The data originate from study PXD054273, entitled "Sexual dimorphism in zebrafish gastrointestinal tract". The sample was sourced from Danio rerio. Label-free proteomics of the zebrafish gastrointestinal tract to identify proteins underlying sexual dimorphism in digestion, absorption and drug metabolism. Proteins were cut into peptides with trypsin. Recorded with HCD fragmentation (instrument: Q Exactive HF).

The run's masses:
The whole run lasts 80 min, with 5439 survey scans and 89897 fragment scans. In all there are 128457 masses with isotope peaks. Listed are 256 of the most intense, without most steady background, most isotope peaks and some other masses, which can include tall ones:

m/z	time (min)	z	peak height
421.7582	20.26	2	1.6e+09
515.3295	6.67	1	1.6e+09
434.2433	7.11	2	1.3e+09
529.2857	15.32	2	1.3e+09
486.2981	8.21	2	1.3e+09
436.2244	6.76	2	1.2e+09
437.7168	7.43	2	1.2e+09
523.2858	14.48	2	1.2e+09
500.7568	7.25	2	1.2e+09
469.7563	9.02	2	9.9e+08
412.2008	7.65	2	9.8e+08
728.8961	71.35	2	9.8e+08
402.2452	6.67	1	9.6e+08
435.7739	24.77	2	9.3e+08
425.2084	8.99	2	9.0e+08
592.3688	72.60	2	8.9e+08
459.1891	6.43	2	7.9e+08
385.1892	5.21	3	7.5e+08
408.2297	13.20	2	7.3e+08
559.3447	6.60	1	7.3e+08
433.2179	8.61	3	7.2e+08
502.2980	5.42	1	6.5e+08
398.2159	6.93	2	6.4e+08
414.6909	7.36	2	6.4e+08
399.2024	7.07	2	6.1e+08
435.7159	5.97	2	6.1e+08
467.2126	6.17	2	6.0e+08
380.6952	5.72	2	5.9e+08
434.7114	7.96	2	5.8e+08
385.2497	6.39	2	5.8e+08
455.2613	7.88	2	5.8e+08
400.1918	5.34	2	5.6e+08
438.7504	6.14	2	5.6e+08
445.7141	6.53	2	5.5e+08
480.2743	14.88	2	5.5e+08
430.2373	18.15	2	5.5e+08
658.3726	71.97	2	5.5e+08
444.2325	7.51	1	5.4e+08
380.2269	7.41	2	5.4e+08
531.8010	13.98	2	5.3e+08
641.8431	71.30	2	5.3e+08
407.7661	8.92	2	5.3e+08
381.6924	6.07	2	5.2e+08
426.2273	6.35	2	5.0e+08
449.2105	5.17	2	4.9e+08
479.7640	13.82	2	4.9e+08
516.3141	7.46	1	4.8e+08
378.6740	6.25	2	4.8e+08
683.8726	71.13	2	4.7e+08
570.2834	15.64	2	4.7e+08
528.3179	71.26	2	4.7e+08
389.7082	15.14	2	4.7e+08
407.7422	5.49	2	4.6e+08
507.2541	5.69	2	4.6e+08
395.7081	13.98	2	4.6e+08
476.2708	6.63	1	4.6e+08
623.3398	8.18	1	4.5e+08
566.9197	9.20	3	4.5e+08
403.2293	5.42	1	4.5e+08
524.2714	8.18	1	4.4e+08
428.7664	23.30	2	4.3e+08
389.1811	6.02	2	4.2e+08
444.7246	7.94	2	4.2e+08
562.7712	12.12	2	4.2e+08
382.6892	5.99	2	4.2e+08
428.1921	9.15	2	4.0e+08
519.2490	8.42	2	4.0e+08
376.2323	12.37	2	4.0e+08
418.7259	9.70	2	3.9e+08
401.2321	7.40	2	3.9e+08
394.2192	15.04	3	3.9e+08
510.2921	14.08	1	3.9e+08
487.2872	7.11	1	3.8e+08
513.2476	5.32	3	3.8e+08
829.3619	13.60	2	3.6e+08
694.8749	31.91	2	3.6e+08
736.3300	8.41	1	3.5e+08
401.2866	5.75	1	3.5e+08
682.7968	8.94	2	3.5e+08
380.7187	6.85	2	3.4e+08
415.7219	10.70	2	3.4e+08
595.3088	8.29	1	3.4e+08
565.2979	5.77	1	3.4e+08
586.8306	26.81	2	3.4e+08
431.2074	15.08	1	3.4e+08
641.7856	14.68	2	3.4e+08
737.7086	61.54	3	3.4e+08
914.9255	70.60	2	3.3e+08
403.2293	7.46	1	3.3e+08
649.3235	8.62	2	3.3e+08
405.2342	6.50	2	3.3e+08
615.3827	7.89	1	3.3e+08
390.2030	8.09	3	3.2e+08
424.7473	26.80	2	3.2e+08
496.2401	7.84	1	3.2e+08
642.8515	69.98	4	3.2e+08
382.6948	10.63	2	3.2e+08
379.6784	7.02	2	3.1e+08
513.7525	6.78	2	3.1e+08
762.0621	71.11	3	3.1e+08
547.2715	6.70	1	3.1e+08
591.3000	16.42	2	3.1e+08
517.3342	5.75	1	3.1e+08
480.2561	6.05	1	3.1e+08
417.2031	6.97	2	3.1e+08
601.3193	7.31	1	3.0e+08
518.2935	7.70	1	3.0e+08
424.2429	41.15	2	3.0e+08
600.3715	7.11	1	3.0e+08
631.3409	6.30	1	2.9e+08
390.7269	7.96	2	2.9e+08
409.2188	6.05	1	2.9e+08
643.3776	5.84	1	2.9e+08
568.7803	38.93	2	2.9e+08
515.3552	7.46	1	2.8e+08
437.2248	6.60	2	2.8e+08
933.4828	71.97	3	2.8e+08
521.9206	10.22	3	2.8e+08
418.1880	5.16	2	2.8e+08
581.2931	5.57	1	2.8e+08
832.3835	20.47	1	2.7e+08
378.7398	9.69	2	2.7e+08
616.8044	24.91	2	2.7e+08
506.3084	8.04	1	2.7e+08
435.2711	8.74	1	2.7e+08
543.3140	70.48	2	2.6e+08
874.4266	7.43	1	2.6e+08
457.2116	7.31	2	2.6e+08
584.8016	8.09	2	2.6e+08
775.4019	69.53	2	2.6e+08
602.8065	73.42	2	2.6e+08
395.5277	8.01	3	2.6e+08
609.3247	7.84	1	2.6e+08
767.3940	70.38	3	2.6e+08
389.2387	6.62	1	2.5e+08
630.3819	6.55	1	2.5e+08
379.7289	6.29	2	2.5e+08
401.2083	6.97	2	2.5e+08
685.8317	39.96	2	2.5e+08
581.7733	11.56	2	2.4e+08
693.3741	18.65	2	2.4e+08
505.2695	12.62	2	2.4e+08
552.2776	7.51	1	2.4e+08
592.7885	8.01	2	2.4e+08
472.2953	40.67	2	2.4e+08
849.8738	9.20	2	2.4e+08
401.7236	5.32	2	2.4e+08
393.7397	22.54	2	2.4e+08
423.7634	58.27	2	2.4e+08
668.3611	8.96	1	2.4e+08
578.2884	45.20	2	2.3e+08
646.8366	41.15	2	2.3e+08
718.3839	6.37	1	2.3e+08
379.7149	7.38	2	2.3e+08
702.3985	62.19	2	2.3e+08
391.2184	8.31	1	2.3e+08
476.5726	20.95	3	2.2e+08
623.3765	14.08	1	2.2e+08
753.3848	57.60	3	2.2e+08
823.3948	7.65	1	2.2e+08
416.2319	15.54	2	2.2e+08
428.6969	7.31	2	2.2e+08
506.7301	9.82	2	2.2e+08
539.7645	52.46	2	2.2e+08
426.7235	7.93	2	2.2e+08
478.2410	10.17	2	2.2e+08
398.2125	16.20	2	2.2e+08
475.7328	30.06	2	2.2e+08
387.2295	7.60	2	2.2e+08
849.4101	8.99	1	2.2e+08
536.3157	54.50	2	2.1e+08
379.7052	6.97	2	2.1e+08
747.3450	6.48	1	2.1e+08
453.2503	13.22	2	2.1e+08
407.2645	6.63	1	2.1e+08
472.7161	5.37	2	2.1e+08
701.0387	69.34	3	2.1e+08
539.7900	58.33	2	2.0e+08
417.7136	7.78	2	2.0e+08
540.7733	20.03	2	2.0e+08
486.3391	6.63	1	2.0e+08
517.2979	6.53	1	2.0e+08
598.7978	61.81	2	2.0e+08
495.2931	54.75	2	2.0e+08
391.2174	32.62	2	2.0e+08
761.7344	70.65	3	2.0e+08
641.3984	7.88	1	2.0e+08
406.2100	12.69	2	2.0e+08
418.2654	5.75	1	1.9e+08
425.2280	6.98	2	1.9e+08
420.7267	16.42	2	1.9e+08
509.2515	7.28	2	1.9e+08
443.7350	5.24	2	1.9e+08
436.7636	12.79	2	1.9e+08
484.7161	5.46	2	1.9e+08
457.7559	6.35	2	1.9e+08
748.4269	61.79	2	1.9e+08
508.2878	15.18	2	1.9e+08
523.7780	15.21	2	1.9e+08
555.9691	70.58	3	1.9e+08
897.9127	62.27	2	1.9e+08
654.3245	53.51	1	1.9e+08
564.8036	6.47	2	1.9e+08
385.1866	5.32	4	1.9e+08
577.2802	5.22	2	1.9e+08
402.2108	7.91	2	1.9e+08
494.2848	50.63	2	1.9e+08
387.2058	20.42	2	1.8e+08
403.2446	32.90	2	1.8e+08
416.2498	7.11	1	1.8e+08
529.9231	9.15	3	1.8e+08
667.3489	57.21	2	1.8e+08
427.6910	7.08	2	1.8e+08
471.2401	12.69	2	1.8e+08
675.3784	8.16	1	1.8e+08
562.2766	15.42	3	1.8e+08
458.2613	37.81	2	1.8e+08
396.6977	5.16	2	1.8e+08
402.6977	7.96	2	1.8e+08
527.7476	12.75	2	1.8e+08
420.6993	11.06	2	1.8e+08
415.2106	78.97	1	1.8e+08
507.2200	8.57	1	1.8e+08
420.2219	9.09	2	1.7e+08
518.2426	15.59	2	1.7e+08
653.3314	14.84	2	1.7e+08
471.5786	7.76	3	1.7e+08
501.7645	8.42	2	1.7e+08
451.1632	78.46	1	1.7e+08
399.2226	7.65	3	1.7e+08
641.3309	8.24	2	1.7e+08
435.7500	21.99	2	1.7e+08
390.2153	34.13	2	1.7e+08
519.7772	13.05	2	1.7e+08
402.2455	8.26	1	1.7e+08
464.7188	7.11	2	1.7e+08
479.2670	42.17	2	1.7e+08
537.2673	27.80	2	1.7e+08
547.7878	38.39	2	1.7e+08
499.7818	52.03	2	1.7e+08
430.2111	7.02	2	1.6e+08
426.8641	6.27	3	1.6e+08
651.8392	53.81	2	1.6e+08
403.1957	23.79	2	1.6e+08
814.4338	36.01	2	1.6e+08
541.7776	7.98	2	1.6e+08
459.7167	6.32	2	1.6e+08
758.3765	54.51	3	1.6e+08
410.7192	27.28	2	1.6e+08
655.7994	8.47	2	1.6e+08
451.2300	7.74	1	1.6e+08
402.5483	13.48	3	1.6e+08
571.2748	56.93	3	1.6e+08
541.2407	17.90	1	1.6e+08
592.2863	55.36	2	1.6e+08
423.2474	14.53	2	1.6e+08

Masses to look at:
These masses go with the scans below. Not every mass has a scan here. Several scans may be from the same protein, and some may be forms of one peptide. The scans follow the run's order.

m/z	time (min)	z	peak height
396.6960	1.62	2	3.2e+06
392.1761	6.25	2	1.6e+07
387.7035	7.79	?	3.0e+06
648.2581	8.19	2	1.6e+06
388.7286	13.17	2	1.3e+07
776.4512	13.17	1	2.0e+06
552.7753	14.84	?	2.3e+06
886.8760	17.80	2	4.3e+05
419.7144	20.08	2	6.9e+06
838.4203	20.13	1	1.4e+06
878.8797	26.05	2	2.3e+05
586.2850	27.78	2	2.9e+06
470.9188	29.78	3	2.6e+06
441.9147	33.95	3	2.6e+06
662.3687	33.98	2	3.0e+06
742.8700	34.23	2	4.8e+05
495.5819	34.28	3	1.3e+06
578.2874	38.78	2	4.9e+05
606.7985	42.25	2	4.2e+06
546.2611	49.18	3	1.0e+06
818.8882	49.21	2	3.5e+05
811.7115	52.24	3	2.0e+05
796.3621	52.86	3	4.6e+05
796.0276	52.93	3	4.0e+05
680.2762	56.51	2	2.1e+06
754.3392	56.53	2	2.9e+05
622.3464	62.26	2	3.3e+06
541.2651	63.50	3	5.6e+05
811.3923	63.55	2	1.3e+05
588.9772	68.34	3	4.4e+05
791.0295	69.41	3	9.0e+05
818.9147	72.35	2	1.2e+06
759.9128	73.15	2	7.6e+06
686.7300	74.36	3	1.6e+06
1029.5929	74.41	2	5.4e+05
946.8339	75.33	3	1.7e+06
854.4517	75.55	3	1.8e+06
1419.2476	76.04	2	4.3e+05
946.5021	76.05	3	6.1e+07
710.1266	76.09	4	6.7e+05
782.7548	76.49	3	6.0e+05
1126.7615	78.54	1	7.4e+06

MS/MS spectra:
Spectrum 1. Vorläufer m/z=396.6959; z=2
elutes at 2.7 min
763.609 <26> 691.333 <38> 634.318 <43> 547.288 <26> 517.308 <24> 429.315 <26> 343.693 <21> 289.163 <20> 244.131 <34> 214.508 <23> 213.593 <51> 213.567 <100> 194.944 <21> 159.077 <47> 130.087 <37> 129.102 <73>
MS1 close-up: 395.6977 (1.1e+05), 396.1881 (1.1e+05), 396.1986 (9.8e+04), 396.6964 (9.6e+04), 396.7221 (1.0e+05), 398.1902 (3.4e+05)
ID: TGSTSSPR
Conf.: probable
Source protein: chymotrypsin (ctrl, Q66HW9)
Peak identities: 547.288 y5 | 634.318 y6 | 691.333 y7 | 159.077 b2

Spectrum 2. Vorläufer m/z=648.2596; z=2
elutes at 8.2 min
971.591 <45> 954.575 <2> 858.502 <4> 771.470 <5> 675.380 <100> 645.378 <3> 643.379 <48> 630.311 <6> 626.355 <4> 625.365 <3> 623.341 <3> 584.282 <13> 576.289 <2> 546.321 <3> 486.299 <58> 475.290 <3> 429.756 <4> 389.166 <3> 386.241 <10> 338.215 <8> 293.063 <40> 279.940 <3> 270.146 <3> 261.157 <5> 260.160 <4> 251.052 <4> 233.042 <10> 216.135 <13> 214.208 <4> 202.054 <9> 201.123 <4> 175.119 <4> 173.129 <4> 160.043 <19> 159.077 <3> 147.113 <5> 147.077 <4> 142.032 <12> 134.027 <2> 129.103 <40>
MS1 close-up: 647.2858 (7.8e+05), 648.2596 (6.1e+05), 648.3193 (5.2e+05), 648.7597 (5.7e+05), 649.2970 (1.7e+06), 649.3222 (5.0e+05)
ID: unknown

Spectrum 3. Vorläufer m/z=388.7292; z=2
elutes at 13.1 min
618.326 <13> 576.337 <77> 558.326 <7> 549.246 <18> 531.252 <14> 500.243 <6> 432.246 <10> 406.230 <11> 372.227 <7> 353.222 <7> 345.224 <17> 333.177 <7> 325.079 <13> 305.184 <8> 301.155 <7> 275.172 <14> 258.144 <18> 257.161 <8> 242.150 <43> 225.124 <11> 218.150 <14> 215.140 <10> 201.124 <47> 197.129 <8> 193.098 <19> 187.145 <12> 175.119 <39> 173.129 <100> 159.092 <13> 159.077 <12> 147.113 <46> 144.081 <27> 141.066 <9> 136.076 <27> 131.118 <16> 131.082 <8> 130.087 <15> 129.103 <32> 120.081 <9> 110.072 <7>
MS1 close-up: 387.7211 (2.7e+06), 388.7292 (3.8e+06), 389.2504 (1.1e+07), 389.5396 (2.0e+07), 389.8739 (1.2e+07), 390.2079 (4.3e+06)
ID: SLGLTGTK
Conf.: confident
Source protein: Xanthine dehydrogenase/oxidase (xdh, E7F022)
Peak identities: 147.113 y1 | 305.184 y3 | 406.230 y4 | 576.337 y6 | 201.124 b2 | 258.144 b3 | 129.103 y1-18 | 130.087 y1-17 | 558.326 y6-18 | 353.222 b4-18 | 173.129 a2 | 131.082 int TG-28 | 141.066 int TG-18 | 159.077 int TG | 187.145 int LT-28 | 197.129 int LT-18 | 215.140 int LT

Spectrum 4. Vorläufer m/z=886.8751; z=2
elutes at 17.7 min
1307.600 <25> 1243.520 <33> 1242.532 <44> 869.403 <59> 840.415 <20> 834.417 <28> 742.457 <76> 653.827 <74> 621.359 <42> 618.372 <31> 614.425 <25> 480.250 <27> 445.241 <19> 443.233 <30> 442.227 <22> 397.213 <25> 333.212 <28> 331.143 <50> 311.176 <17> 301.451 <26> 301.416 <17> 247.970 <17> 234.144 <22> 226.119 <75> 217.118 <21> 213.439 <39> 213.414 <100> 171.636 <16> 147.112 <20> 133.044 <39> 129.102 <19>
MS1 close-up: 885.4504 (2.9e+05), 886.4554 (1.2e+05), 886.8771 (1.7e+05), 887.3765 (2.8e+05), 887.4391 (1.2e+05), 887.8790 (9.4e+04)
ID: LGC(cam)AEGGC(cam)GAC(cam)TVM(ox)VSK
Conf.: probable
Source protein: Xanthine dehydrogenase/oxidase (xdh, E7F022)
Peak identities: 147.112 y1 | 234.144 y2 | 333.212 y3 | 480.250 y4 | 1242.532 y12 | 331.143 b3 | 129.102 y1-18 | 217.118 y2-17 | 133.044 imm. C(cam)

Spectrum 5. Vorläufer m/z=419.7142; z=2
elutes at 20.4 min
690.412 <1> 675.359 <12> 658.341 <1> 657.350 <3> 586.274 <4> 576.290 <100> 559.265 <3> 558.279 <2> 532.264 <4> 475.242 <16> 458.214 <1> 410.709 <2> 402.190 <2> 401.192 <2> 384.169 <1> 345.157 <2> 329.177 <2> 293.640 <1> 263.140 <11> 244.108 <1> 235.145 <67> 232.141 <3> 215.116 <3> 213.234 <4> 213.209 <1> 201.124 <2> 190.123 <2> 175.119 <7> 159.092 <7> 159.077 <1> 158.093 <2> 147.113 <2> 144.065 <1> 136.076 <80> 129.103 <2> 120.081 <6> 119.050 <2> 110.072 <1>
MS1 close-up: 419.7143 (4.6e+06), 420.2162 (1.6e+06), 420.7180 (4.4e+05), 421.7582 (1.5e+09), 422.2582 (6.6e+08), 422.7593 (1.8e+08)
ID: YVTGWGR
Conf.: confident
Source protein: pancreatic elastase II (ela2l, Q7SZ51)
Peak identities: 175.119 y1 | 232.141 y2 | 475.242 y4 | 576.290 y5 | 675.359 y6 | 263.140 b2 | 158.093 y1-17 | 215.116 y2-17 | 401.192 y3-17 | 458.214 y4-17 | 558.279 y5-18 | 559.265 y5-17 | 657.350 y6-18 | 329.177 y6-18^2 | 235.145 a2 | 410.709 precursor-18^2 | 159.077 int TG | 201.124 int VT | 244.108 int GW | 345.157 int TGW | 136.076 imm. Y | 159.092 imm. W

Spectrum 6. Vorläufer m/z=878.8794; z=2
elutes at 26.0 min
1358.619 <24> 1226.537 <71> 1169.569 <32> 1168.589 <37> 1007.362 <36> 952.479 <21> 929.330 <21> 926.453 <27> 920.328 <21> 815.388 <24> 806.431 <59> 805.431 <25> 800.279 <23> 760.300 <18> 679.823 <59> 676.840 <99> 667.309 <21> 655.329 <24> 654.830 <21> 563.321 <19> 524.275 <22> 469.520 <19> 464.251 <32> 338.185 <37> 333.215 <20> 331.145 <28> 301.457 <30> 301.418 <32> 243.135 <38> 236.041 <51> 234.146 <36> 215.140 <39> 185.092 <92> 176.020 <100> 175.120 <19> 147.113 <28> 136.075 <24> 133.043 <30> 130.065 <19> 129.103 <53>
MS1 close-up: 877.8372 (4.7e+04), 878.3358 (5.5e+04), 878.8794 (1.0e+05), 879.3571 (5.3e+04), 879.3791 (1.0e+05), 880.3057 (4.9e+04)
Relative to scan 4, the neutral mass is about 15.99 Da lighter. The peaks in common include scan 4's b3, y1, y2 and y3. Moved by the same mass: scan 4's y4 to 464.251, y12 to 1226.537.
ID: LGC(cam)AEGGC(cam)GAC(cam)TVMVSK
Conf.: probable
Source protein: Xanthine dehydrogenase/oxidase (xdh, E7F022)
Peak identities: 147.113 y1 | 234.146 y2 | 333.215 y3 | 464.251 y4 | 563.321 y5 | 1226.537 y12 | 331.145 b3 | 129.103 y1-18 | 133.043 imm. C(cam)

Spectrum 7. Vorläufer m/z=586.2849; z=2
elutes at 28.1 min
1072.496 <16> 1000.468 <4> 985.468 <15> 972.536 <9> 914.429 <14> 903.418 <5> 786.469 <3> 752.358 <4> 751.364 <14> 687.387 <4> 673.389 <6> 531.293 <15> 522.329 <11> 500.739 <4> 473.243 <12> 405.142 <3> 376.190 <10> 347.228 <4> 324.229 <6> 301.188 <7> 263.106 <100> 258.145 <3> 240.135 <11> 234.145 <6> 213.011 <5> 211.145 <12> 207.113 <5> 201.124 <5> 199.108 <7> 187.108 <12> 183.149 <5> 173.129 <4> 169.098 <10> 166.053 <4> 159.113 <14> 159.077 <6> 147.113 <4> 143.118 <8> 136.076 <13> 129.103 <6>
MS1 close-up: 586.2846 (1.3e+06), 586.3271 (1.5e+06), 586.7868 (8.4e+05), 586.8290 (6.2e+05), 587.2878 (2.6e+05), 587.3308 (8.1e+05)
ID: VSAYSDW(ox)ISK
Conf.: likely
Source protein: pancreatic elastase II (ela2l, Q7SZ51), if the peptide is right
Peak identities: 147.113 y1 | 234.145 y2 | 347.228 y3 | 751.364 y6 | 376.190 y6^2 | 914.429 y7 | 985.468 y8 | 1072.496 y9 | 187.108 b2 | 258.145 b3 | 129.103 y1-18 | 531.293 y4-18 | 169.098 b2-18 | 240.135 b3-18 | 159.113 a2 | 405.142 int SDW(ox) | 136.076 imm. Y

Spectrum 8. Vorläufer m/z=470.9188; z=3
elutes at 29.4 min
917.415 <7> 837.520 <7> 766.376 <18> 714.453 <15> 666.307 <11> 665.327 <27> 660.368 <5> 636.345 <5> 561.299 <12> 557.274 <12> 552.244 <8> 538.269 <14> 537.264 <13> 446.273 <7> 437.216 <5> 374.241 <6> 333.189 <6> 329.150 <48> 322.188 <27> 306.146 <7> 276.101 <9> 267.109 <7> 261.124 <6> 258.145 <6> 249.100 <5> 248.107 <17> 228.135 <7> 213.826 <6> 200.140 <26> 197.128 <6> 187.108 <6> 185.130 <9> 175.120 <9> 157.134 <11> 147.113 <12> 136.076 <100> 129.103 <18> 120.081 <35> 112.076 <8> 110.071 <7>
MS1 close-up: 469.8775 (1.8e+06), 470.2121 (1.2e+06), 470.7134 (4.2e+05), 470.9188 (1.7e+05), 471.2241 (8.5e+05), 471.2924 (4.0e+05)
ID: ALLPVVDHATC(cam)SK
Conf.: likely
Source protein: pancreatic elastase II (ela2l, Q7SZ51), if the peptide is right
Peak identities: 147.113 y1 | 917.415 y8 | 557.274 y10^2 | 185.130 b2 | 129.103 y1-18 | 157.134 a2 | 110.071 imm. H

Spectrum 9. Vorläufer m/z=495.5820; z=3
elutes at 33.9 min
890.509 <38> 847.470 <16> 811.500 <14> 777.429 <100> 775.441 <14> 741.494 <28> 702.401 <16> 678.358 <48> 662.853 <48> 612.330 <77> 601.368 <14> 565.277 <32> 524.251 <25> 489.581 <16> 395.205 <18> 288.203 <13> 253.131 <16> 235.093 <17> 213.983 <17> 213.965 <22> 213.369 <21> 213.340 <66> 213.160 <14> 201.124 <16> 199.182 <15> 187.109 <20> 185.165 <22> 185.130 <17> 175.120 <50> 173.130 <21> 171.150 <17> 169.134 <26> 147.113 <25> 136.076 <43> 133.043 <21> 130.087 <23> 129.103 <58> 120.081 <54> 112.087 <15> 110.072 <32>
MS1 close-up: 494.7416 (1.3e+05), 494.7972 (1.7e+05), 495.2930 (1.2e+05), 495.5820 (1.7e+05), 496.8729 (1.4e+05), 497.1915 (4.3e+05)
ID: C(cam)TGYRPILEGYR
Conf.: probable
Source protein: Xanthine dehydrogenase/oxidase (xdh, E7F022)
Peak identities: 175.120 y1 | 395.205 y3 | 524.251 y4 | 847.470 y7 | 612.330 y10^2 | 662.853 y11^2 | 565.277 b10-18^2 | 133.043 a1 | 489.581 precursor-18^3 | 112.087 imm. R-17 | 136.076 imm. Y

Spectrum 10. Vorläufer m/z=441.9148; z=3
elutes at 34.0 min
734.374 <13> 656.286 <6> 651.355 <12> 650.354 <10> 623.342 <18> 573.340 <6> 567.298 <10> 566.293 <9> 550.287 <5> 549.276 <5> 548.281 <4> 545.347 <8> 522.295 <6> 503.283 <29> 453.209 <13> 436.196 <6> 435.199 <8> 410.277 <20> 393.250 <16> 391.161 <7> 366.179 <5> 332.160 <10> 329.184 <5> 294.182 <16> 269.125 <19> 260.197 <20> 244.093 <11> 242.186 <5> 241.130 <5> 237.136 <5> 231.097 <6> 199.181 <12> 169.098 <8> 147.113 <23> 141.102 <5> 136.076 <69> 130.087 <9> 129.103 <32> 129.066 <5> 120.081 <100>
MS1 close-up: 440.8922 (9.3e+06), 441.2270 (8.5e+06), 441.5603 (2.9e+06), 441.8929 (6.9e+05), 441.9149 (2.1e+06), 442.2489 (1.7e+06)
ID: KLPAYQTEVFK
Conf.: confident
Source protein: Xanthine dehydrogenase/oxidase (xdh, E7F022)
Peak identities: 147.113 y1 | 294.182 y2 | 393.250 y3 | 522.295 y4 | 623.342 y5 | 242.186 b2 | 410.277 b4 | 573.340 b5 | 129.103 y1-18 | 130.087 y1-17 | 734.374 y6-17 | 545.347 a5 | 141.102 int PA-28 | 169.098 int PA | 231.097 int TE | 332.160 int PAY | 120.081 imm. F | 136.076 imm. Y

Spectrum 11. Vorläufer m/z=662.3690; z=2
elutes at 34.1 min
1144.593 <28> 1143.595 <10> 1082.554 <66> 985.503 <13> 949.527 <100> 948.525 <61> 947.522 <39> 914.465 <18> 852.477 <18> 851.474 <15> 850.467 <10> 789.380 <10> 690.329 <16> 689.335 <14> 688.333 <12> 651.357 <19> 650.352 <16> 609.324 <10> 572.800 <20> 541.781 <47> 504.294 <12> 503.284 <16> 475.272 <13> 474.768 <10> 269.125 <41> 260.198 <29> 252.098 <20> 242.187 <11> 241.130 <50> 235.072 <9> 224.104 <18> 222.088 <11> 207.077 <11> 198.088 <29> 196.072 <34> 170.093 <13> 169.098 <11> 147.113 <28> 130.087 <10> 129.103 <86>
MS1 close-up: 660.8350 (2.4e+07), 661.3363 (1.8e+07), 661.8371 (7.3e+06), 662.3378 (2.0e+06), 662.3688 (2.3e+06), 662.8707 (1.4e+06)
ID: KLPAYQTEVFK
Conf.: probable
Source protein: Xanthine dehydrogenase/oxidase (xdh, E7F022)
Peak identities: 147.113 y1 | 914.465 y7 | 985.503 y8 | 1082.554 y9 | 541.781 y9^2 | 242.187 b2 | 129.103 y1-18 | 130.087 y1-17

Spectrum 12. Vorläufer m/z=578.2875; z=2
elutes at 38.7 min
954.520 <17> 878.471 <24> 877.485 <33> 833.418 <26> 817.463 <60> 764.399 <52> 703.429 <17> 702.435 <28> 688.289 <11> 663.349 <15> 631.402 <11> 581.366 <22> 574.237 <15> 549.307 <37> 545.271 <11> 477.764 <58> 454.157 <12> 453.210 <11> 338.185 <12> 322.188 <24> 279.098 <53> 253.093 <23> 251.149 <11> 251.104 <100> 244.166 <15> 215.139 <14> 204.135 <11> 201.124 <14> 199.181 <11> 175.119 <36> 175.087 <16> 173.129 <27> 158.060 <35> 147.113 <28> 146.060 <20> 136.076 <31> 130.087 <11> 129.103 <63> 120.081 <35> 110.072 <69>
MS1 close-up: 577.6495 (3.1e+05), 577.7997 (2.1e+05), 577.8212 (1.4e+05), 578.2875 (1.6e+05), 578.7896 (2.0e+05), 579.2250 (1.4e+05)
ID: DYITNPTFGK
Conf.: confident
Source protein: Transmembrane protein 161B (tmem161b, Q7SY10)
Peak identities: 147.113 y1 | 204.135 y2 | 549.307 y5 | 663.349 y6 | 764.399 y7 | 877.485 y8 | 279.098 b2 | 129.103 y1-18 | 130.087 y1-17 | 251.104 a2 | 120.081 imm. F | 136.076 imm. Y

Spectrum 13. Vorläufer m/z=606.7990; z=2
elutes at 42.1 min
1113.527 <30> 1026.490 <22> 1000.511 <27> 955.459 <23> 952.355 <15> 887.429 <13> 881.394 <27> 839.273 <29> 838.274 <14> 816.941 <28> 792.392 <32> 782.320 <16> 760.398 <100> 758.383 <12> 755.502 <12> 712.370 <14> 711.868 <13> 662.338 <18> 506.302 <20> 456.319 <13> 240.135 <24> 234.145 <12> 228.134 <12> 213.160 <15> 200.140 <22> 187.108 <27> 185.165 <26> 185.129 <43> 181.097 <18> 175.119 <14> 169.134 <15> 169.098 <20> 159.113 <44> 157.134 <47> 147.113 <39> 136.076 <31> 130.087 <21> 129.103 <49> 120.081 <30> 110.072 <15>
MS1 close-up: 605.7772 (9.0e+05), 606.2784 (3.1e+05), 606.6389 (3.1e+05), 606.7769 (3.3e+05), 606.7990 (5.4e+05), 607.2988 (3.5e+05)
ID: VSAYSD(cam)WISK
Conf.: likely
Source protein: pancreatic elastase II (ela2l, Q7SZ51), if the peptide is right
Peak identities: 147.113 y1 | 234.145 y2 | 792.392 y6 | 955.459 y7 | 1026.490 y8 | 1113.527 y9 | 187.108 b2 | 129.103 y1-18 | 130.087 y1-17 | 169.098 b2-18 | 240.135 b3-18 | 159.113 a2 | 136.076 imm. Y

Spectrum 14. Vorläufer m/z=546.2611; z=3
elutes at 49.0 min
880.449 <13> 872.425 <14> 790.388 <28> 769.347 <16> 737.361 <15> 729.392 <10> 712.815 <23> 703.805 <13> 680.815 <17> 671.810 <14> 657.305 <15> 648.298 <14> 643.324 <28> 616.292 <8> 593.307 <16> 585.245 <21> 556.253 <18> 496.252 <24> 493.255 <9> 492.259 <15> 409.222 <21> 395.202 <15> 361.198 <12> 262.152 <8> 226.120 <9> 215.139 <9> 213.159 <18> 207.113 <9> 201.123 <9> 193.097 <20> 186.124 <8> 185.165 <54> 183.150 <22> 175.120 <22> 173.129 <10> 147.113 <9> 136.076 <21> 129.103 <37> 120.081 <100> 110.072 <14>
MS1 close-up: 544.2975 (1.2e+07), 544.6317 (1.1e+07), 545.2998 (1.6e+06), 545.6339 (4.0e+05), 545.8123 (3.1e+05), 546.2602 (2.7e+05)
ID: VLEM(ox)DDKFFTGYR
Conf.: confident
Source protein: Xanthine dehydrogenase/oxidase (xdh, E7F022)
Peak identities: 175.120 y1 | 395.202 y3 | 496.252 y4 | 643.324 y5 | 790.388 y6 | 648.298 y10^2 | 712.815 y11^2 | 769.347 y12^2 | 213.159 b2 | 616.292 y10-64^2 | 680.815 y11-64^2 | 703.805 y11-18^2 | 185.165 a2 | 120.081 imm. F | 136.076 imm. Y

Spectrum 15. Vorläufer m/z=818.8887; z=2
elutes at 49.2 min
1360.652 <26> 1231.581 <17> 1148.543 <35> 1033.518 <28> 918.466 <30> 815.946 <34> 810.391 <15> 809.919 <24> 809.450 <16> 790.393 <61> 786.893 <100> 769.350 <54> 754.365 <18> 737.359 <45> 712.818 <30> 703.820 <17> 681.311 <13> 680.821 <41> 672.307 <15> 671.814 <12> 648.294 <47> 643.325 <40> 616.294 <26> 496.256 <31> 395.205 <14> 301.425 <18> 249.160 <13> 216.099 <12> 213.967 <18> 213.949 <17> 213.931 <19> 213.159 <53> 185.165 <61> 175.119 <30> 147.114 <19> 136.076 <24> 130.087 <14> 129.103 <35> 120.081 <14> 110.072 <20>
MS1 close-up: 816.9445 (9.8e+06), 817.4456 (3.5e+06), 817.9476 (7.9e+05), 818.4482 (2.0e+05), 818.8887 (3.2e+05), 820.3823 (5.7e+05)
Same neutral mass as scan 14, at another charge and at about the same time. The peaks in common include that scan's y1, y3, y4, y5, y6, y10^2, y11^2 and y12^2.
ID: VLEM(ox)DDKFFTGYR
Conf.: confident
Source protein: Xanthine dehydrogenase/oxidase (xdh, E7F022)
Peak identities: 175.119 y1 | 395.205 y3 | 496.256 y4 | 643.325 y5 | 790.393 y6 | 1033.518 y8 | 1148.543 y9 | 648.294 y10^2 | 712.818 y11^2 | 769.350 y12^2 | 213.159 b2 | 1231.581 y10-64 | 616.294 y10-64^2 | 680.821 y11-64^2 | 703.820 y11-18^2 | 737.359 y12-64^2 | 185.165 a2 | 786.893 precursor-64^2 | 810.391 precursor-17^2 | 120.081 imm. F | 136.076 imm. Y

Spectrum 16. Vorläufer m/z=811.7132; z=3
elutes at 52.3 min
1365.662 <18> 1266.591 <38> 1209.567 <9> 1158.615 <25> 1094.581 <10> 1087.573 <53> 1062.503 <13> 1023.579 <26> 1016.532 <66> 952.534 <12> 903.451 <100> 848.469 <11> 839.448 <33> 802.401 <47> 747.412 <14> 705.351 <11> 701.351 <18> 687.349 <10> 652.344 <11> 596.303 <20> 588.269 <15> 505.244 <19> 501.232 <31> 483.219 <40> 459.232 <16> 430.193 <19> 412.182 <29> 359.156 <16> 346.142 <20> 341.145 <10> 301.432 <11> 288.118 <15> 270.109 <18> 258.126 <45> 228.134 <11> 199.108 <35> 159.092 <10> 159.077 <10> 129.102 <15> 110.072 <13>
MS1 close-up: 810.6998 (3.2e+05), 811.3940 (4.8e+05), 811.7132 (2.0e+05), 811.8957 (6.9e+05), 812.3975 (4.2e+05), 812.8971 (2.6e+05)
ID: none found

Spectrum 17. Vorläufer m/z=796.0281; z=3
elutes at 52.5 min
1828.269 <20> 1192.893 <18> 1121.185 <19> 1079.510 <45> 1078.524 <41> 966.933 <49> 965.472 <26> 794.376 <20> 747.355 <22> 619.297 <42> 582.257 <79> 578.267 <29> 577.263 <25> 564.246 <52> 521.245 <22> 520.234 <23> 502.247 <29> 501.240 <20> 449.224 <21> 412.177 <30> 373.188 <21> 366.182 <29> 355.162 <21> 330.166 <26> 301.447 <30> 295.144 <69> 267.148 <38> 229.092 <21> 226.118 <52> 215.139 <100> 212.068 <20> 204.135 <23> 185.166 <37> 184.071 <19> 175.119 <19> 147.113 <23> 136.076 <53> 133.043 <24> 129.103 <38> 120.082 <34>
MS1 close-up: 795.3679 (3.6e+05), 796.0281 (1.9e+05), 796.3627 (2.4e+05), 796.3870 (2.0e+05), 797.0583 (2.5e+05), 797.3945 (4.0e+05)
ID: NNPQPTM(ox)HDIQEAFQGNLC(cam)R
Conf.: probable
Source protein: Xanthine dehydrogenase/oxidase (xdh, E7F022)
Peak identities: 175.119 y1 | 619.297 y5 | 747.355 y6 | 965.472 y8 | 794.376 y13^2 | 966.933 y16^2 | 1079.510 y18^2 | 229.092 b2 | 212.068 b2-17 | 120.082 imm. F | 133.043 imm. C(cam)

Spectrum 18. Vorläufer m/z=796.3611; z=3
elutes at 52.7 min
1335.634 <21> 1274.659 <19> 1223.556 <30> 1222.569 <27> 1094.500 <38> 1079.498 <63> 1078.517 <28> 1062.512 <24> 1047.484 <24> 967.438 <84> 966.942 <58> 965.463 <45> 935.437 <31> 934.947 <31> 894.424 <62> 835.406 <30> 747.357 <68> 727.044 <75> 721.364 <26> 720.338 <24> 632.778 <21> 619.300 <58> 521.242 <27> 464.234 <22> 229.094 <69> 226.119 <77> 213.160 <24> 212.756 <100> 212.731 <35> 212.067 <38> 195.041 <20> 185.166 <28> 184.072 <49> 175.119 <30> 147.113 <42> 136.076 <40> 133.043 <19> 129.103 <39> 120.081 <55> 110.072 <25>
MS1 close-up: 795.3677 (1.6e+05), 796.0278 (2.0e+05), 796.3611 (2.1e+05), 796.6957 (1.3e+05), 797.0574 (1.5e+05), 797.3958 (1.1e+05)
ID: NNPQPTM(ox)HDIQEAFQGNLC(cam)R via the M+1 peak
Conf.: probable
Also possible: NNPQP(ox)TMHDIQEAFQGNLC(cam)R via the M+1 peak, unlikely
Too few site-determining ions to place the modification firmly.
Source protein: Xanthine dehydrogenase/oxidase (xdh, E7F022)
Peak identities, assuming the first: 175.119 y1 | 619.300 y5 | 747.357 y6 | 894.424 y7 | 965.463 y8 | 1094.500 y9 | 1222.569 y10 | 1335.634 y11 | 966.942 y16^2 | 1079.498 y18^2 | 229.094 b2 | 212.067 b2-17 | 226.119 int PQ | 110.072 imm. H | 120.081 imm. F | 133.043 imm. C(cam) | 967.438 y16^2 isotope

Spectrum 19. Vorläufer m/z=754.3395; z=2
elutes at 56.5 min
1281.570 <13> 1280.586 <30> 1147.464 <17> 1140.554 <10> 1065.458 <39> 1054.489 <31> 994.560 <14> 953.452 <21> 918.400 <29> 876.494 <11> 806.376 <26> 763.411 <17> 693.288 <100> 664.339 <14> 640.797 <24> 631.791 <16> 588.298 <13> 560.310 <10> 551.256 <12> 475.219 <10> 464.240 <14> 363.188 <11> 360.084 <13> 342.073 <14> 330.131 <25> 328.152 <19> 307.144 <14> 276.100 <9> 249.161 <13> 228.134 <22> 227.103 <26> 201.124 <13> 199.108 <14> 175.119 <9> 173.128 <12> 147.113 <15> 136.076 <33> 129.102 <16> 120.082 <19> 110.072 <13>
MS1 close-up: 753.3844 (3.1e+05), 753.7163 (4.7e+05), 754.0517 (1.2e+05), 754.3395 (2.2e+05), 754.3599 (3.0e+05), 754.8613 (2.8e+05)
ID: VDDIFSDQYYSR
Conf.: probable
Source protein: Glutamine-rich 1 (qrich1, Q4V9P2)
Peak identities: 175.119 y1 | 918.400 y7 | 1065.458 y8 | 330.131 b3 | 120.082 imm. F | 136.076 imm. Y
Likely also present: INPETFLPSSDC(cam)K (2+, m/z 754.36): 147.113 y1 | 228.134 b2 | 307.144 y2 | 693.288 y6 | 806.376 y7 | 1054.489 y9 | 1280.586 y11

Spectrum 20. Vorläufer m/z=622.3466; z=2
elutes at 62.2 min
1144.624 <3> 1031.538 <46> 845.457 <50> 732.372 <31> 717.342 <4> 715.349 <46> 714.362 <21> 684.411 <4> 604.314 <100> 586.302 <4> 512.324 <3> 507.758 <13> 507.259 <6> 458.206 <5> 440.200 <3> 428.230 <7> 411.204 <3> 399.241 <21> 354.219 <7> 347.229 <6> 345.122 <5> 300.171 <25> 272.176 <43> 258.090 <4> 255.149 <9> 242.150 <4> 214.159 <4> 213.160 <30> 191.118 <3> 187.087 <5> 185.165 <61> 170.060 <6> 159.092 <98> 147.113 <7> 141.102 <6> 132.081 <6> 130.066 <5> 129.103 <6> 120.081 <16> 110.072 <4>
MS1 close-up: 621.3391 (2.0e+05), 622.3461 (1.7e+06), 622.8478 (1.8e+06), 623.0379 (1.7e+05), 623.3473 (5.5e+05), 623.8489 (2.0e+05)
ID: VLWIQPC(cam)SLK
Conf.: confident
Source protein: Xanthine dehydrogenase/oxidase (xdh, E7F022)
Peak identities: 147.113 y1 | 347.229 y3 | 507.259 y4 | 604.314 y5 | 732.372 y6 | 845.457 y7 | 1031.538 y8 | 1144.624 y9 | 213.160 b2 | 399.241 b3 | 512.324 b4 | 129.103 y1-18 | 586.302 y5-18 | 714.362 y6-18 | 715.349 y6-17 | 507.758 y8-17^2 | 185.165 a2 | 242.150 int IQ | 258.090 int PC(cam) | 272.176 int LW-28 | 300.171 int LW | 345.122 int PC(cam)S | 428.230 int WIQ | 458.206 int PC(cam)SL | 159.092 imm. W

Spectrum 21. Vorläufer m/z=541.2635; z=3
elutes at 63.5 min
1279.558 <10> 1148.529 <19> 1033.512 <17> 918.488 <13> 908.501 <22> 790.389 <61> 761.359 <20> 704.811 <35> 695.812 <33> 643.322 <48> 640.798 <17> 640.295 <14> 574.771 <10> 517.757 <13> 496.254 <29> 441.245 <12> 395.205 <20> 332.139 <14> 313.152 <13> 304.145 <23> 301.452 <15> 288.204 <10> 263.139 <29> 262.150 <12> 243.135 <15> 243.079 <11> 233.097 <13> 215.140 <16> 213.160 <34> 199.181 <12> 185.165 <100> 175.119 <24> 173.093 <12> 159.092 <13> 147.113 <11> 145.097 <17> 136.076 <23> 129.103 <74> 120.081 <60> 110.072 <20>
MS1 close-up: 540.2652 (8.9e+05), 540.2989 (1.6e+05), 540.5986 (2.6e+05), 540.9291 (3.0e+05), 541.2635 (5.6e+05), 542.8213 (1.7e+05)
ID: VLEMDDKFFTGYR via the M+1 peak
Conf.: confident
Source protein: Xanthine dehydrogenase/oxidase (xdh, E7F022)
Peak identities: 175.119 y1 | 395.205 y3 | 496.254 y4 | 643.322 y5 | 790.389 y6 | 918.488 y7 | 1033.512 y8 | 1148.529 y9 | 574.771 y9^2 | 640.295 y10^2 | 704.811 y11^2 | 761.359 y12^2 | 213.160 b2 | 695.812 y11-18^2 | 185.165 a2 | 215.140 int LE-28 | 243.135 int LE | 120.081 imm. F | 136.076 imm. Y | 640.798 y10^2 isotope

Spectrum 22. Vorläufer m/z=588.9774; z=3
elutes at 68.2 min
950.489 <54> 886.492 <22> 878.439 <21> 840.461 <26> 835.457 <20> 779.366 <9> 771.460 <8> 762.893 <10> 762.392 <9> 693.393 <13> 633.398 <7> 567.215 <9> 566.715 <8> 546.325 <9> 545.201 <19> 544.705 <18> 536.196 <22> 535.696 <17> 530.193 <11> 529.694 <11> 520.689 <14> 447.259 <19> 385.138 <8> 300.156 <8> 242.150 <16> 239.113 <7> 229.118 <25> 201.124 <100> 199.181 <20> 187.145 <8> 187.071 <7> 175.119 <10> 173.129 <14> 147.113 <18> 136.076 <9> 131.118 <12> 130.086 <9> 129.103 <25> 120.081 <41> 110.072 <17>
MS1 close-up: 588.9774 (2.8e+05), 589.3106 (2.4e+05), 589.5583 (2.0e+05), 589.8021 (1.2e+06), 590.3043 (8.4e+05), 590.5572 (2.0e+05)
ID: LQSPGDDLVFFVN(deam)GKK
Conf.: probable
Source protein: Xanthine dehydrogenase/oxidase (xdh, E7F022)
Peak identities: 147.113 y1 | 447.259 y4 | 546.325 y5 | 693.393 y6 | 840.461 y7 | 762.392 y14^2 | 242.150 b2 | 129.103 y1-18 | 130.086 y1-17 | 385.138 int PGDD | 120.081 imm. F | 762.893 y14^2 isotope

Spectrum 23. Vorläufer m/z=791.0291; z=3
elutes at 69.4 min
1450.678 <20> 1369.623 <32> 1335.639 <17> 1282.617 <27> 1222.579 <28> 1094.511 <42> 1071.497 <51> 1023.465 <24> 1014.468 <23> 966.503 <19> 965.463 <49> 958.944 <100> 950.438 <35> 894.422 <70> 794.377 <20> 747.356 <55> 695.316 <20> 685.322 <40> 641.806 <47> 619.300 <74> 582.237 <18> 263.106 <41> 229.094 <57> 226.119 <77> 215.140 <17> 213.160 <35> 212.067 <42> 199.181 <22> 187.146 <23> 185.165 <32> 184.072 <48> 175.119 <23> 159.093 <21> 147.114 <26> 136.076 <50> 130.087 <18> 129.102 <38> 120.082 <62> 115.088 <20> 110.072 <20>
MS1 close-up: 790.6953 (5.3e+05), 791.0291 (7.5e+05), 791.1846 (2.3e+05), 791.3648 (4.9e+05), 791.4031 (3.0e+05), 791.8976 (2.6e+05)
ID: NNPQPTMHDIQEAFQGNLC(cam)R via the M+1 peak
Conf.: confident
Source protein: Xanthine dehydrogenase/oxidase (xdh, E7F022)
Peak identities: 175.119 y1 | 619.300 y5 | 747.356 y6 | 894.422 y7 | 965.463 y8 | 1094.511 y9 | 1222.579 y10 | 1335.639 y11 | 1450.678 y12 | 794.377 y13^2 | 958.944 y16^2 | 1071.497 y18^2 | 229.094 b2 | 950.438 y16-17^2 | 1014.468 y17-17^2 | 212.067 b2-17 | 226.119 int PQ | 582.237 int PTMHD | 695.316 int PTMHDI | 110.072 imm. H | 120.082 imm. F

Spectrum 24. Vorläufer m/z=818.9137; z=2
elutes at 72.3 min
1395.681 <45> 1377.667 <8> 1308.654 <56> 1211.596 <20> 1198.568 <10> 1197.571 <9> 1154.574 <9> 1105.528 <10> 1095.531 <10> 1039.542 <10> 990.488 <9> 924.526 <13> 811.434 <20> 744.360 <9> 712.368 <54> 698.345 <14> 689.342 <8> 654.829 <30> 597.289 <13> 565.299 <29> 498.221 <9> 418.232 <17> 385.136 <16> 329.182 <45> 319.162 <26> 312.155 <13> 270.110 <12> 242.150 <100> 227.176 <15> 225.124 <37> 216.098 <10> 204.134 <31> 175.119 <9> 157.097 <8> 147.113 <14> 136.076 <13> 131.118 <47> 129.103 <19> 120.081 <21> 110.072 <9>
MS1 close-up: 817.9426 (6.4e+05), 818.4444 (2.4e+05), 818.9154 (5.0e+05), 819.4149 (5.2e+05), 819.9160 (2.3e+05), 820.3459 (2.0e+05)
Compared with scan 22, the neutral mass is about 128.10 Da lighter. Recurring here: that scan's b2 and y1. Moved by the same mass, divided by the ion's charge: scan 22's y4 to 319.162 (y3 here), y5 to 418.232 (y4 here), y6 to 565.299 (y5 here), y7 to 712.368 (y6 here), y14^2 to 698.345 (y13^2 here).
ID: LQSPGDDLVFFVN(deam)GK
Conf.: confident
Source protein: Xanthine dehydrogenase/oxidase (xdh, E7F022)
Peak identities: 147.113 y1 | 204.134 y2 | 319.162 y3 | 418.232 y4 | 565.299 y5 | 712.368 y6 | 811.434 y7 | 924.526 y8 | 1039.542 y9 | 1154.574 y10 | 1211.596 y11 | 1308.654 y12 | 654.829 y12^2 | 1395.681 y13 | 698.345 y13^2 | 242.150 b2 | 329.182 b3 | 129.103 y1-18 | 1377.667 y13-18 | 689.342 y13-18^2 | 225.124 b2-17 | 312.155 b3-17 | 216.098 int QS | 270.110 int PGD | 385.136 int PGDD | 498.221 int PGDDL | 597.289 int PGDDLV | 120.081 imm. F

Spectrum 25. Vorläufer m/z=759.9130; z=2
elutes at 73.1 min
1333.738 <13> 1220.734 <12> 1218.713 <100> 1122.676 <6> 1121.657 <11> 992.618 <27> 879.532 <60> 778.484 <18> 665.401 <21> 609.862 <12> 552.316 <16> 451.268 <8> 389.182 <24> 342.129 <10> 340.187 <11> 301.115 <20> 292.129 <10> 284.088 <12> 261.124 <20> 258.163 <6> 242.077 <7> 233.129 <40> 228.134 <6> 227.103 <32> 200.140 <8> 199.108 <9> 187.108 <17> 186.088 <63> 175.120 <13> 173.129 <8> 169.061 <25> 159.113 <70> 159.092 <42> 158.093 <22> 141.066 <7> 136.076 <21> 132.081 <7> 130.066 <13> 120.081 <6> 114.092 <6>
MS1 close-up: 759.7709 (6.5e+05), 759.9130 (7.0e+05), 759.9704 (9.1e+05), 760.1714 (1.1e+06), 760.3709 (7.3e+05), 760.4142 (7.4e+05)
ID: NADPEITLLTYLR
Conf.: confident
Source protein: Xanthine dehydrogenase/oxidase (xdh, E7F022)
Peak identities: 175.120 y1 | 451.268 y3 | 552.316 y4 | 665.401 y5 | 778.484 y6 | 879.532 y7 | 992.618 y8 | 1121.657 y9 | 1218.713 y10 | 609.862 y10^2 | 1333.738 y11 | 186.088 b2 | 301.115 b3 | 169.061 b2-17 | 284.088 b3-17 | 158.093 a2 | 199.108 int PE-28 | 227.103 int PE | 340.187 int PEI | 342.129 int DPE | 136.076 imm. Y

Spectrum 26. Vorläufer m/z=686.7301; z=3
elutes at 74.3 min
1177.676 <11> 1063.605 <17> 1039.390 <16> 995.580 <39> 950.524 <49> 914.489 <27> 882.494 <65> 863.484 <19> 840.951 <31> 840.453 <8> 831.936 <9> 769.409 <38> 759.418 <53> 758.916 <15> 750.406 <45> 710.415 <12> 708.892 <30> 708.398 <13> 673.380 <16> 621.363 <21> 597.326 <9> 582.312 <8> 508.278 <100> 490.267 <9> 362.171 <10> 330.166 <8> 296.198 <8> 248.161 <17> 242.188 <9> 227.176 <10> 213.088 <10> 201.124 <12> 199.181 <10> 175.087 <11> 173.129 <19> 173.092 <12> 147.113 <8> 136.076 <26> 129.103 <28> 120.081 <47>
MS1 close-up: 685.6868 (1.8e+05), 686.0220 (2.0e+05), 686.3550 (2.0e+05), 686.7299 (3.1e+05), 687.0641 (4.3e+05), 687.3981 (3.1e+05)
ID: TALKPEEILLSIEIPYTK
Conf.: confident
Source protein: Xanthine dehydrogenase/oxidase (xdh, E7F022)
Peak identities: 147.113 y1 | 248.161 y2 | 508.278 y4 | 621.363 y5 | 750.406 y6 | 863.484 y7 | 950.524 y8 | 1063.605 y9 | 173.092 b2 | 769.409 b7 | 882.494 b8 | 995.580 b9 | 129.103 y1-18 | 490.267 y4-18 | 1177.676 b11-18 | 710.415 b13-18^2 | 173.129 int LS-28 | 199.181 int IL-28 | 201.124 int LS | 227.176 int IL | 242.188 int LK | 330.166 int SIE | 362.171 int PYT | 582.312 int PEEIL | 136.076 imm. Y

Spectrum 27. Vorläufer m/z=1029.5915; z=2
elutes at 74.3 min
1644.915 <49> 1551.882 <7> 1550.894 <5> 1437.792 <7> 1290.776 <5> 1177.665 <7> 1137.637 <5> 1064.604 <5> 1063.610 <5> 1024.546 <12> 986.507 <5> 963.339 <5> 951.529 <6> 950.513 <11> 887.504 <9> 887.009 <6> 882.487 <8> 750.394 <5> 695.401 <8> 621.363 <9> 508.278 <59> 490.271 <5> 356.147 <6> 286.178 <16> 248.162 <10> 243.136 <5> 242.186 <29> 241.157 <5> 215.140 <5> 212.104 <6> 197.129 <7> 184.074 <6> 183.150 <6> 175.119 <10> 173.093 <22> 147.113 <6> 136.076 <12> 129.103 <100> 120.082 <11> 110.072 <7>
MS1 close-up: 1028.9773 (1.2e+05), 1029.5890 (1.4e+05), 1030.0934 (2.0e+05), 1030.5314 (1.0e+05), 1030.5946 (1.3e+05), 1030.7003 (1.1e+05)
The same neutral mass as scan 26, in a different charge state and at about the same time. Shared peaks include scan 26's b2, b8, y1, y2, y4, y5, y8 and y9.
ID: TALKPEEILLSIEIPYTK
Conf.: confident
Source protein: Xanthine dehydrogenase/oxidase (xdh, E7F022)
Peak identities: 147.113 y1 | 248.162 y2 | 508.278 y4 | 621.363 y5 | 950.513 y8 | 1063.610 y9 | 1644.915 y14 | 887.009 y15^2 | 173.093 b2 | 286.178 b3 | 882.487 b8 | 1550.894 b14 | 129.103 y1-18 | 490.271 y4-18 | 1290.776 b12-18 | 215.140 int EI-28 | 242.186 int LK | 243.136 int EI | 356.147 int PEE | 695.401 int PEEILL | 136.076 imm. Y | 887.504 y15^2 isotope

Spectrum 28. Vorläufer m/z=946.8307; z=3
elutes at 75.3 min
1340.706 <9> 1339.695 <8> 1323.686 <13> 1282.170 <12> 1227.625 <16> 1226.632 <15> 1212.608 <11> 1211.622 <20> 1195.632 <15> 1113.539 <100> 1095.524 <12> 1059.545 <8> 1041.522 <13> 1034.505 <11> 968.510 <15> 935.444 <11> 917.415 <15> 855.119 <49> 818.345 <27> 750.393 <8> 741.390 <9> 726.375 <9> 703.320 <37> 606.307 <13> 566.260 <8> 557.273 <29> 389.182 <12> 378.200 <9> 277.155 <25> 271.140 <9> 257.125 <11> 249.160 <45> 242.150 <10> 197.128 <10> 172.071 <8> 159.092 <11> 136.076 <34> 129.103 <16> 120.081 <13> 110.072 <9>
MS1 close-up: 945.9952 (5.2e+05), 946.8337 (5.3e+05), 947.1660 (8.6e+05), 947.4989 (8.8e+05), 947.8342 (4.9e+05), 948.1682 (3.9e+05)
ID: LYTN(deam)GPLADILQQALLPVVDHATC(cam)SK
Conf.: likely
Source protein: pancreatic elastase II (ela2l, Q7SZ51), if the peptide is right
Peak identities: 566.260 y5 | 703.320 y6 | 818.345 y7 | 917.415 y8 | 1113.539 y10 | 557.273 y10^2 | 1226.632 y11 | 1339.695 y12 | 277.155 b2 | 378.200 b3 | 1059.545 b10 | 129.103 y1-18 | 1095.524 y10-18 | 1041.522 b10-18 | 249.160 a2 | 197.128 int PV | 242.150 int LQ | 257.125 int QQ | 110.072 imm. H | 136.076 imm. Y | 1227.625 y11 isotope | 1340.706 y12 isotope

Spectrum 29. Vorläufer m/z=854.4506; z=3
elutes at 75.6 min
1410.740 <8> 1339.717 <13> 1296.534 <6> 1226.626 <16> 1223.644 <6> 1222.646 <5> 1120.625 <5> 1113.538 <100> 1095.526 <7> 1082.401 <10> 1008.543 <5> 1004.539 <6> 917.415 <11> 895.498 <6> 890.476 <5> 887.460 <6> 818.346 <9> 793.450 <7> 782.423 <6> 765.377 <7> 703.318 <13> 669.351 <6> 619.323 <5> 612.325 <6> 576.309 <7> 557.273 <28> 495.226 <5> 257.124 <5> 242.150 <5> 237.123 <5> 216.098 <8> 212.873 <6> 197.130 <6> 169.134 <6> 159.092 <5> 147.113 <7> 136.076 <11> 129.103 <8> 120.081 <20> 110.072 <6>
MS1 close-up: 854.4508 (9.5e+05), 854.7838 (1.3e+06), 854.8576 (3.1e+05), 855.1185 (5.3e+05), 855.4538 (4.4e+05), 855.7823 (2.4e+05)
ID: TNGPLADILQQALLPVVDHATC(cam)SK
Conf.: confident
Source protein: pancreatic elastase II (ela2l, Q7SZ51)
Peak identities: 147.113 y1 | 495.226 y4 | 703.318 y6 | 818.346 y7 | 917.415 y8 | 1113.538 y10 | 557.273 y10^2 | 1226.626 y11 | 1339.717 y12 | 1410.740 y13 | 890.476 y16^2 | 1004.539 y18^2 | 216.098 b2 | 895.498 b9 | 1222.646 b12 | 129.103 y1-18 | 1095.526 y10-18 | 765.377 b8-17 | 169.134 int PV-28 | 197.130 int PV | 242.150 int LQ | 257.124 int QQ | 619.323 int PVVDHA | 110.072 imm. H | 1223.644 b12 isotope

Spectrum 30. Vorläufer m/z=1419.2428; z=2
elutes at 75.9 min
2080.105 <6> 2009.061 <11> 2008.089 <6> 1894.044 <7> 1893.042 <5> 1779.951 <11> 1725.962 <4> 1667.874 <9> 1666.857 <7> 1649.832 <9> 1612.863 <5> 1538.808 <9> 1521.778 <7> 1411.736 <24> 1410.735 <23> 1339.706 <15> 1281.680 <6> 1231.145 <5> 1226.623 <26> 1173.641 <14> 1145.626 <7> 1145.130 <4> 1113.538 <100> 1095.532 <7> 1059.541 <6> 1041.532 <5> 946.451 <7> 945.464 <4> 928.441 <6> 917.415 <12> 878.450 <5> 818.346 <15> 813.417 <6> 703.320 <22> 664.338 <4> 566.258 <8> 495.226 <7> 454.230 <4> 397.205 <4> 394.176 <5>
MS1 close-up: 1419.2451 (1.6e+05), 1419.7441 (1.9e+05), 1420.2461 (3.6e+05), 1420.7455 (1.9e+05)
Compared with scan 29, the neutral mass is about 276.14 Da heavier. Shared peaks include that scan's y4, y6, y7, y8, y10, y11, y12 and y13.
ID: LYTNGPLADILQQALLPVVDHATC(cam)SK
Conf.: confident
Source protein: pancreatic elastase II (ela2l, Q7SZ51)
Peak identities: 394.176 y3 | 495.226 y4 | 566.258 y5 | 703.320 y6 | 818.346 y7 | 917.415 y8 | 1113.538 y10 | 1226.623 y11 | 1339.706 y12 | 1410.735 y13 | 1538.808 y14 | 1666.857 y15 | 1779.951 y16 | 1893.042 y17 | 2008.089 y18 | 1145.130 y21^2 | 1173.641 y22^2 | 945.464 b9 | 1095.532 y10-18 | 1521.778 y14-17 | 1649.832 y15-17 | 813.417 b8-17 | 928.441 b9-17 | 1041.532 b10-17 | 1281.680 b12-18 | 1145.626 y21^2 isotope | 1411.736 y13 isotope | 1667.874 y15 isotope | 1894.044 y17 isotope

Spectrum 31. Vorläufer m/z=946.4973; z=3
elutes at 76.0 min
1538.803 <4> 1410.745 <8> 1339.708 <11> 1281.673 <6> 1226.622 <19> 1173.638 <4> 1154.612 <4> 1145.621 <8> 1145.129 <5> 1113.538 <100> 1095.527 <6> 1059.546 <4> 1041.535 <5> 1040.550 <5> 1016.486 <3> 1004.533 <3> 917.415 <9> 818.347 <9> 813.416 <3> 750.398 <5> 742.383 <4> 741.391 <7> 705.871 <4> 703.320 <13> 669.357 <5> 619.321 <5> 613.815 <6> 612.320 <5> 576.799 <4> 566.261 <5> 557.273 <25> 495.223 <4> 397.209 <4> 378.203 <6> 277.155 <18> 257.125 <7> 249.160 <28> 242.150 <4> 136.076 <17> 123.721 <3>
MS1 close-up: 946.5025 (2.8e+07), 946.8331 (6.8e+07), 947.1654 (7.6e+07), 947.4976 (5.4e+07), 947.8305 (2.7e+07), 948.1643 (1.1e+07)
Same neutral mass as scan 30, in a different charge state and at about the same time. Shared peaks include that scan's y8, y10, y11, y12, y13, y14, y21^2 and y22^2.
ID: LYTNGPLADILQQALLPVVDHATC(cam)SK
Conf.: confident
Source protein: pancreatic elastase II (ela2l, Q7SZ51)
Peak identities: 495.223 y4 | 566.261 y5 | 703.320 y6 | 818.347 y7 | 917.415 y8 | 1016.486 y9 | 1113.538 y10 | 557.273 y10^2 | 1226.622 y11 | 613.815 y11^2 | 1339.708 y12 | 1410.745 y13 | 705.871 y13^2 | 1538.803 y14 | 1004.533 y18^2 | 1145.129 y21^2 | 1173.638 y22^2 | 277.155 b2 | 378.203 b3 | 1095.527 y10-18 | 741.391 b7-18 | 742.383 b7-17 | 813.416 b8-17 | 1040.550 b10-18 | 1041.535 b10-17 | 1154.612 b11-17 | 249.160 a2 | 242.150 int LQ | 257.125 int QQ | 397.209 int PLAD | 619.321 int PVVDHA | 136.076 imm. Y | 1145.621 y21^2 isotope

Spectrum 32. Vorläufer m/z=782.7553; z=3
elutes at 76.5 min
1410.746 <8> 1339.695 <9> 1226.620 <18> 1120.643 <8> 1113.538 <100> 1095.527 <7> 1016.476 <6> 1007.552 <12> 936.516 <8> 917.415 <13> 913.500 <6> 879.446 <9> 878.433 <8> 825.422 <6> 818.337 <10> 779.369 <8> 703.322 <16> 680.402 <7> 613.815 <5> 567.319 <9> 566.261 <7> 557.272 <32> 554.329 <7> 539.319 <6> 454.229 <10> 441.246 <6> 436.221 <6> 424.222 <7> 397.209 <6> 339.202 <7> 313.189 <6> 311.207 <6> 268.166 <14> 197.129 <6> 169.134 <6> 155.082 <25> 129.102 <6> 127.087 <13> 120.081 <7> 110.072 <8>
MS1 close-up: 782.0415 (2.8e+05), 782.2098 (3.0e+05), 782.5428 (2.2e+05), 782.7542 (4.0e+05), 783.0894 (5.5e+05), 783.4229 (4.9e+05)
Compared with scan 29, the neutral mass is about 215.09 Da lighter. Recurring here: scan 29's y6, y8, y10, y10^2, y11, y12 and y13. Shifted by that mass: scan 29's b9 to 680.402 (b7 here), b12 to 1007.552 (b10 here).
ID: GPLADILQQALLPVVDHATC(cam)SK
Conf.: confident
Source protein: pancreatic elastase II (ela2l, Q7SZ51)
Peak identities: 566.261 y5 | 703.322 y6 | 917.415 y8 | 1016.476 y9 | 1113.538 y10 | 557.272 y10^2 | 1226.620 y11 | 613.815 y11^2 | 1339.695 y12 | 1410.746 y13 | 155.082 b2 | 268.166 b3 | 339.202 b4 | 454.229 b5 | 567.319 b6 | 680.402 b7 | 936.516 b9 | 1007.552 b10 | 1120.643 b11 | 129.102 y1-18 | 1095.527 y10-18 | 825.422 y15-17^2 | 436.221 b5-18 | 127.087 a2 | 311.207 a4 | 539.319 a6 | 169.134 int PV-28 | 197.129 int PV | 313.189 int QAL | 397.209 int PLAD | 441.246 int LQQA | 110.072 imm. H

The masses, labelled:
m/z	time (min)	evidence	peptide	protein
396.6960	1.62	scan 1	TGSTSSPR	ctrl
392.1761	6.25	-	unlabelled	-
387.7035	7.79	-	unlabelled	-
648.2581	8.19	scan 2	unlabelled	-
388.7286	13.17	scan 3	SLGLTGTK	xdh
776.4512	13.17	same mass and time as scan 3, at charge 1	SLGLTGTK	xdh
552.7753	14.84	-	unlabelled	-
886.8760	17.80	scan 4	LGC(cam)AEGGC(cam)GAC(cam)TVM(ox)VSK	xdh
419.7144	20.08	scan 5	YVTGWGR	ela2l
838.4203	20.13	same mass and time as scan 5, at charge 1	YVTGWGR	ela2l
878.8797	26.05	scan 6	LGC(cam)AEGGC(cam)GAC(cam)TVMVSK	xdh
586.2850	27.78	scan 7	VSAYSDW(ox)ISK (uncertain)	ela2l, if the peptide is right
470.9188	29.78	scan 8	ALLPVVDHATC(cam)SK (uncertain)	ela2l, if the peptide is right
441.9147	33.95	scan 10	KLPAYQTEVFK	xdh
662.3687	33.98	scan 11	KLPAYQTEVFK	xdh
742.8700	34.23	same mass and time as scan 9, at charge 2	C(cam)TGYRPILEGYR	xdh
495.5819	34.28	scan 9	C(cam)TGYRPILEGYR	xdh
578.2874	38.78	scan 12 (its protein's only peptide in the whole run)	DYITNPTFGK	tmem161b (rests on one peptide)
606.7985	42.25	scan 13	VSAYSD(cam)WISK (uncertain)	ela2l, if the peptide is right
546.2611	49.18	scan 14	VLEM(ox)DDKFFTGYR	xdh
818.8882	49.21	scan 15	VLEM(ox)DDKFFTGYR	xdh
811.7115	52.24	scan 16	unlabelled	-
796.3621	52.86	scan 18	NNPQPTM(ox)HDIQEAFQGNLC(cam)R via the M+1 peak (site uncertain)	xdh
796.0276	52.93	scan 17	NNPQPTM(ox)HDIQEAFQGNLC(cam)R	xdh
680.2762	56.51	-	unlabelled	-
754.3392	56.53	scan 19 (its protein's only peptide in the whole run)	VDDIFSDQYYSR	qrich1 (rests on one peptide)
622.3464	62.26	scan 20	VLWIQPC(cam)SLK	xdh
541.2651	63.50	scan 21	VLEMDDKFFTGYR via the M+1 peak	xdh
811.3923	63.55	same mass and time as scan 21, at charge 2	VLEMDDKFFTGYR via the M+1 peak	xdh
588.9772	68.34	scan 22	LQSPGDDLVFFVN(deam)GKK	xdh
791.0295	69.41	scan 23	NNPQPTMHDIQEAFQGNLC(cam)R via the M+1 peak	xdh
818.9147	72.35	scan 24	LQSPGDDLVFFVN(deam)GK	xdh
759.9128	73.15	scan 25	NADPEITLLTYLR	xdh
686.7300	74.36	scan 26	TALKPEEILLSIEIPYTK	xdh
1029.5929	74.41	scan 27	TALKPEEILLSIEIPYTK	xdh
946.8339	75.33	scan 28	LYTN(deam)GPLADILQQALLPVVDHATC(cam)SK (uncertain)	ela2l, if the peptide is right
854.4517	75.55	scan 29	TNGPLADILQQALLPVVDHATC(cam)SK	ela2l
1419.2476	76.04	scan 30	LYTNGPLADILQQALLPVVDHATC(cam)SK	ela2l
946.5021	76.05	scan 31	LYTNGPLADILQQALLPVVDHATC(cam)SK	ela2l
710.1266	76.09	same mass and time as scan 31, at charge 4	LYTNGPLADILQQALLPVVDHATC(cam)SK	ela2l
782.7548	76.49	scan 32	GPLADILQQALLPVVDHATC(cam)SK	ela2l
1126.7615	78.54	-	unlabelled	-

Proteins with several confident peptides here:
- Scans 3, 4, 6, 9, 10, 11, 14, 15, 17, 18, 20, 21, 22, 23, 24, 25, 26 and 27: 11 peptides of Xanthine dehydrogenase/oxidase (xdh, E7F022). These scans cover residues 12-27, 32-44, 46-70, 143-174, 251-260, 335-345, 399-411 and 413-430 of its 1351 residues.
- Scans 5, 29, 30, 31 and 32: 4 peptides of pancreatic elastase II (ela2l, Q7SZ51). These scans cover residues 154-186 of its 267 residues. Scans 7, 8, 13 and 28 may belong here too.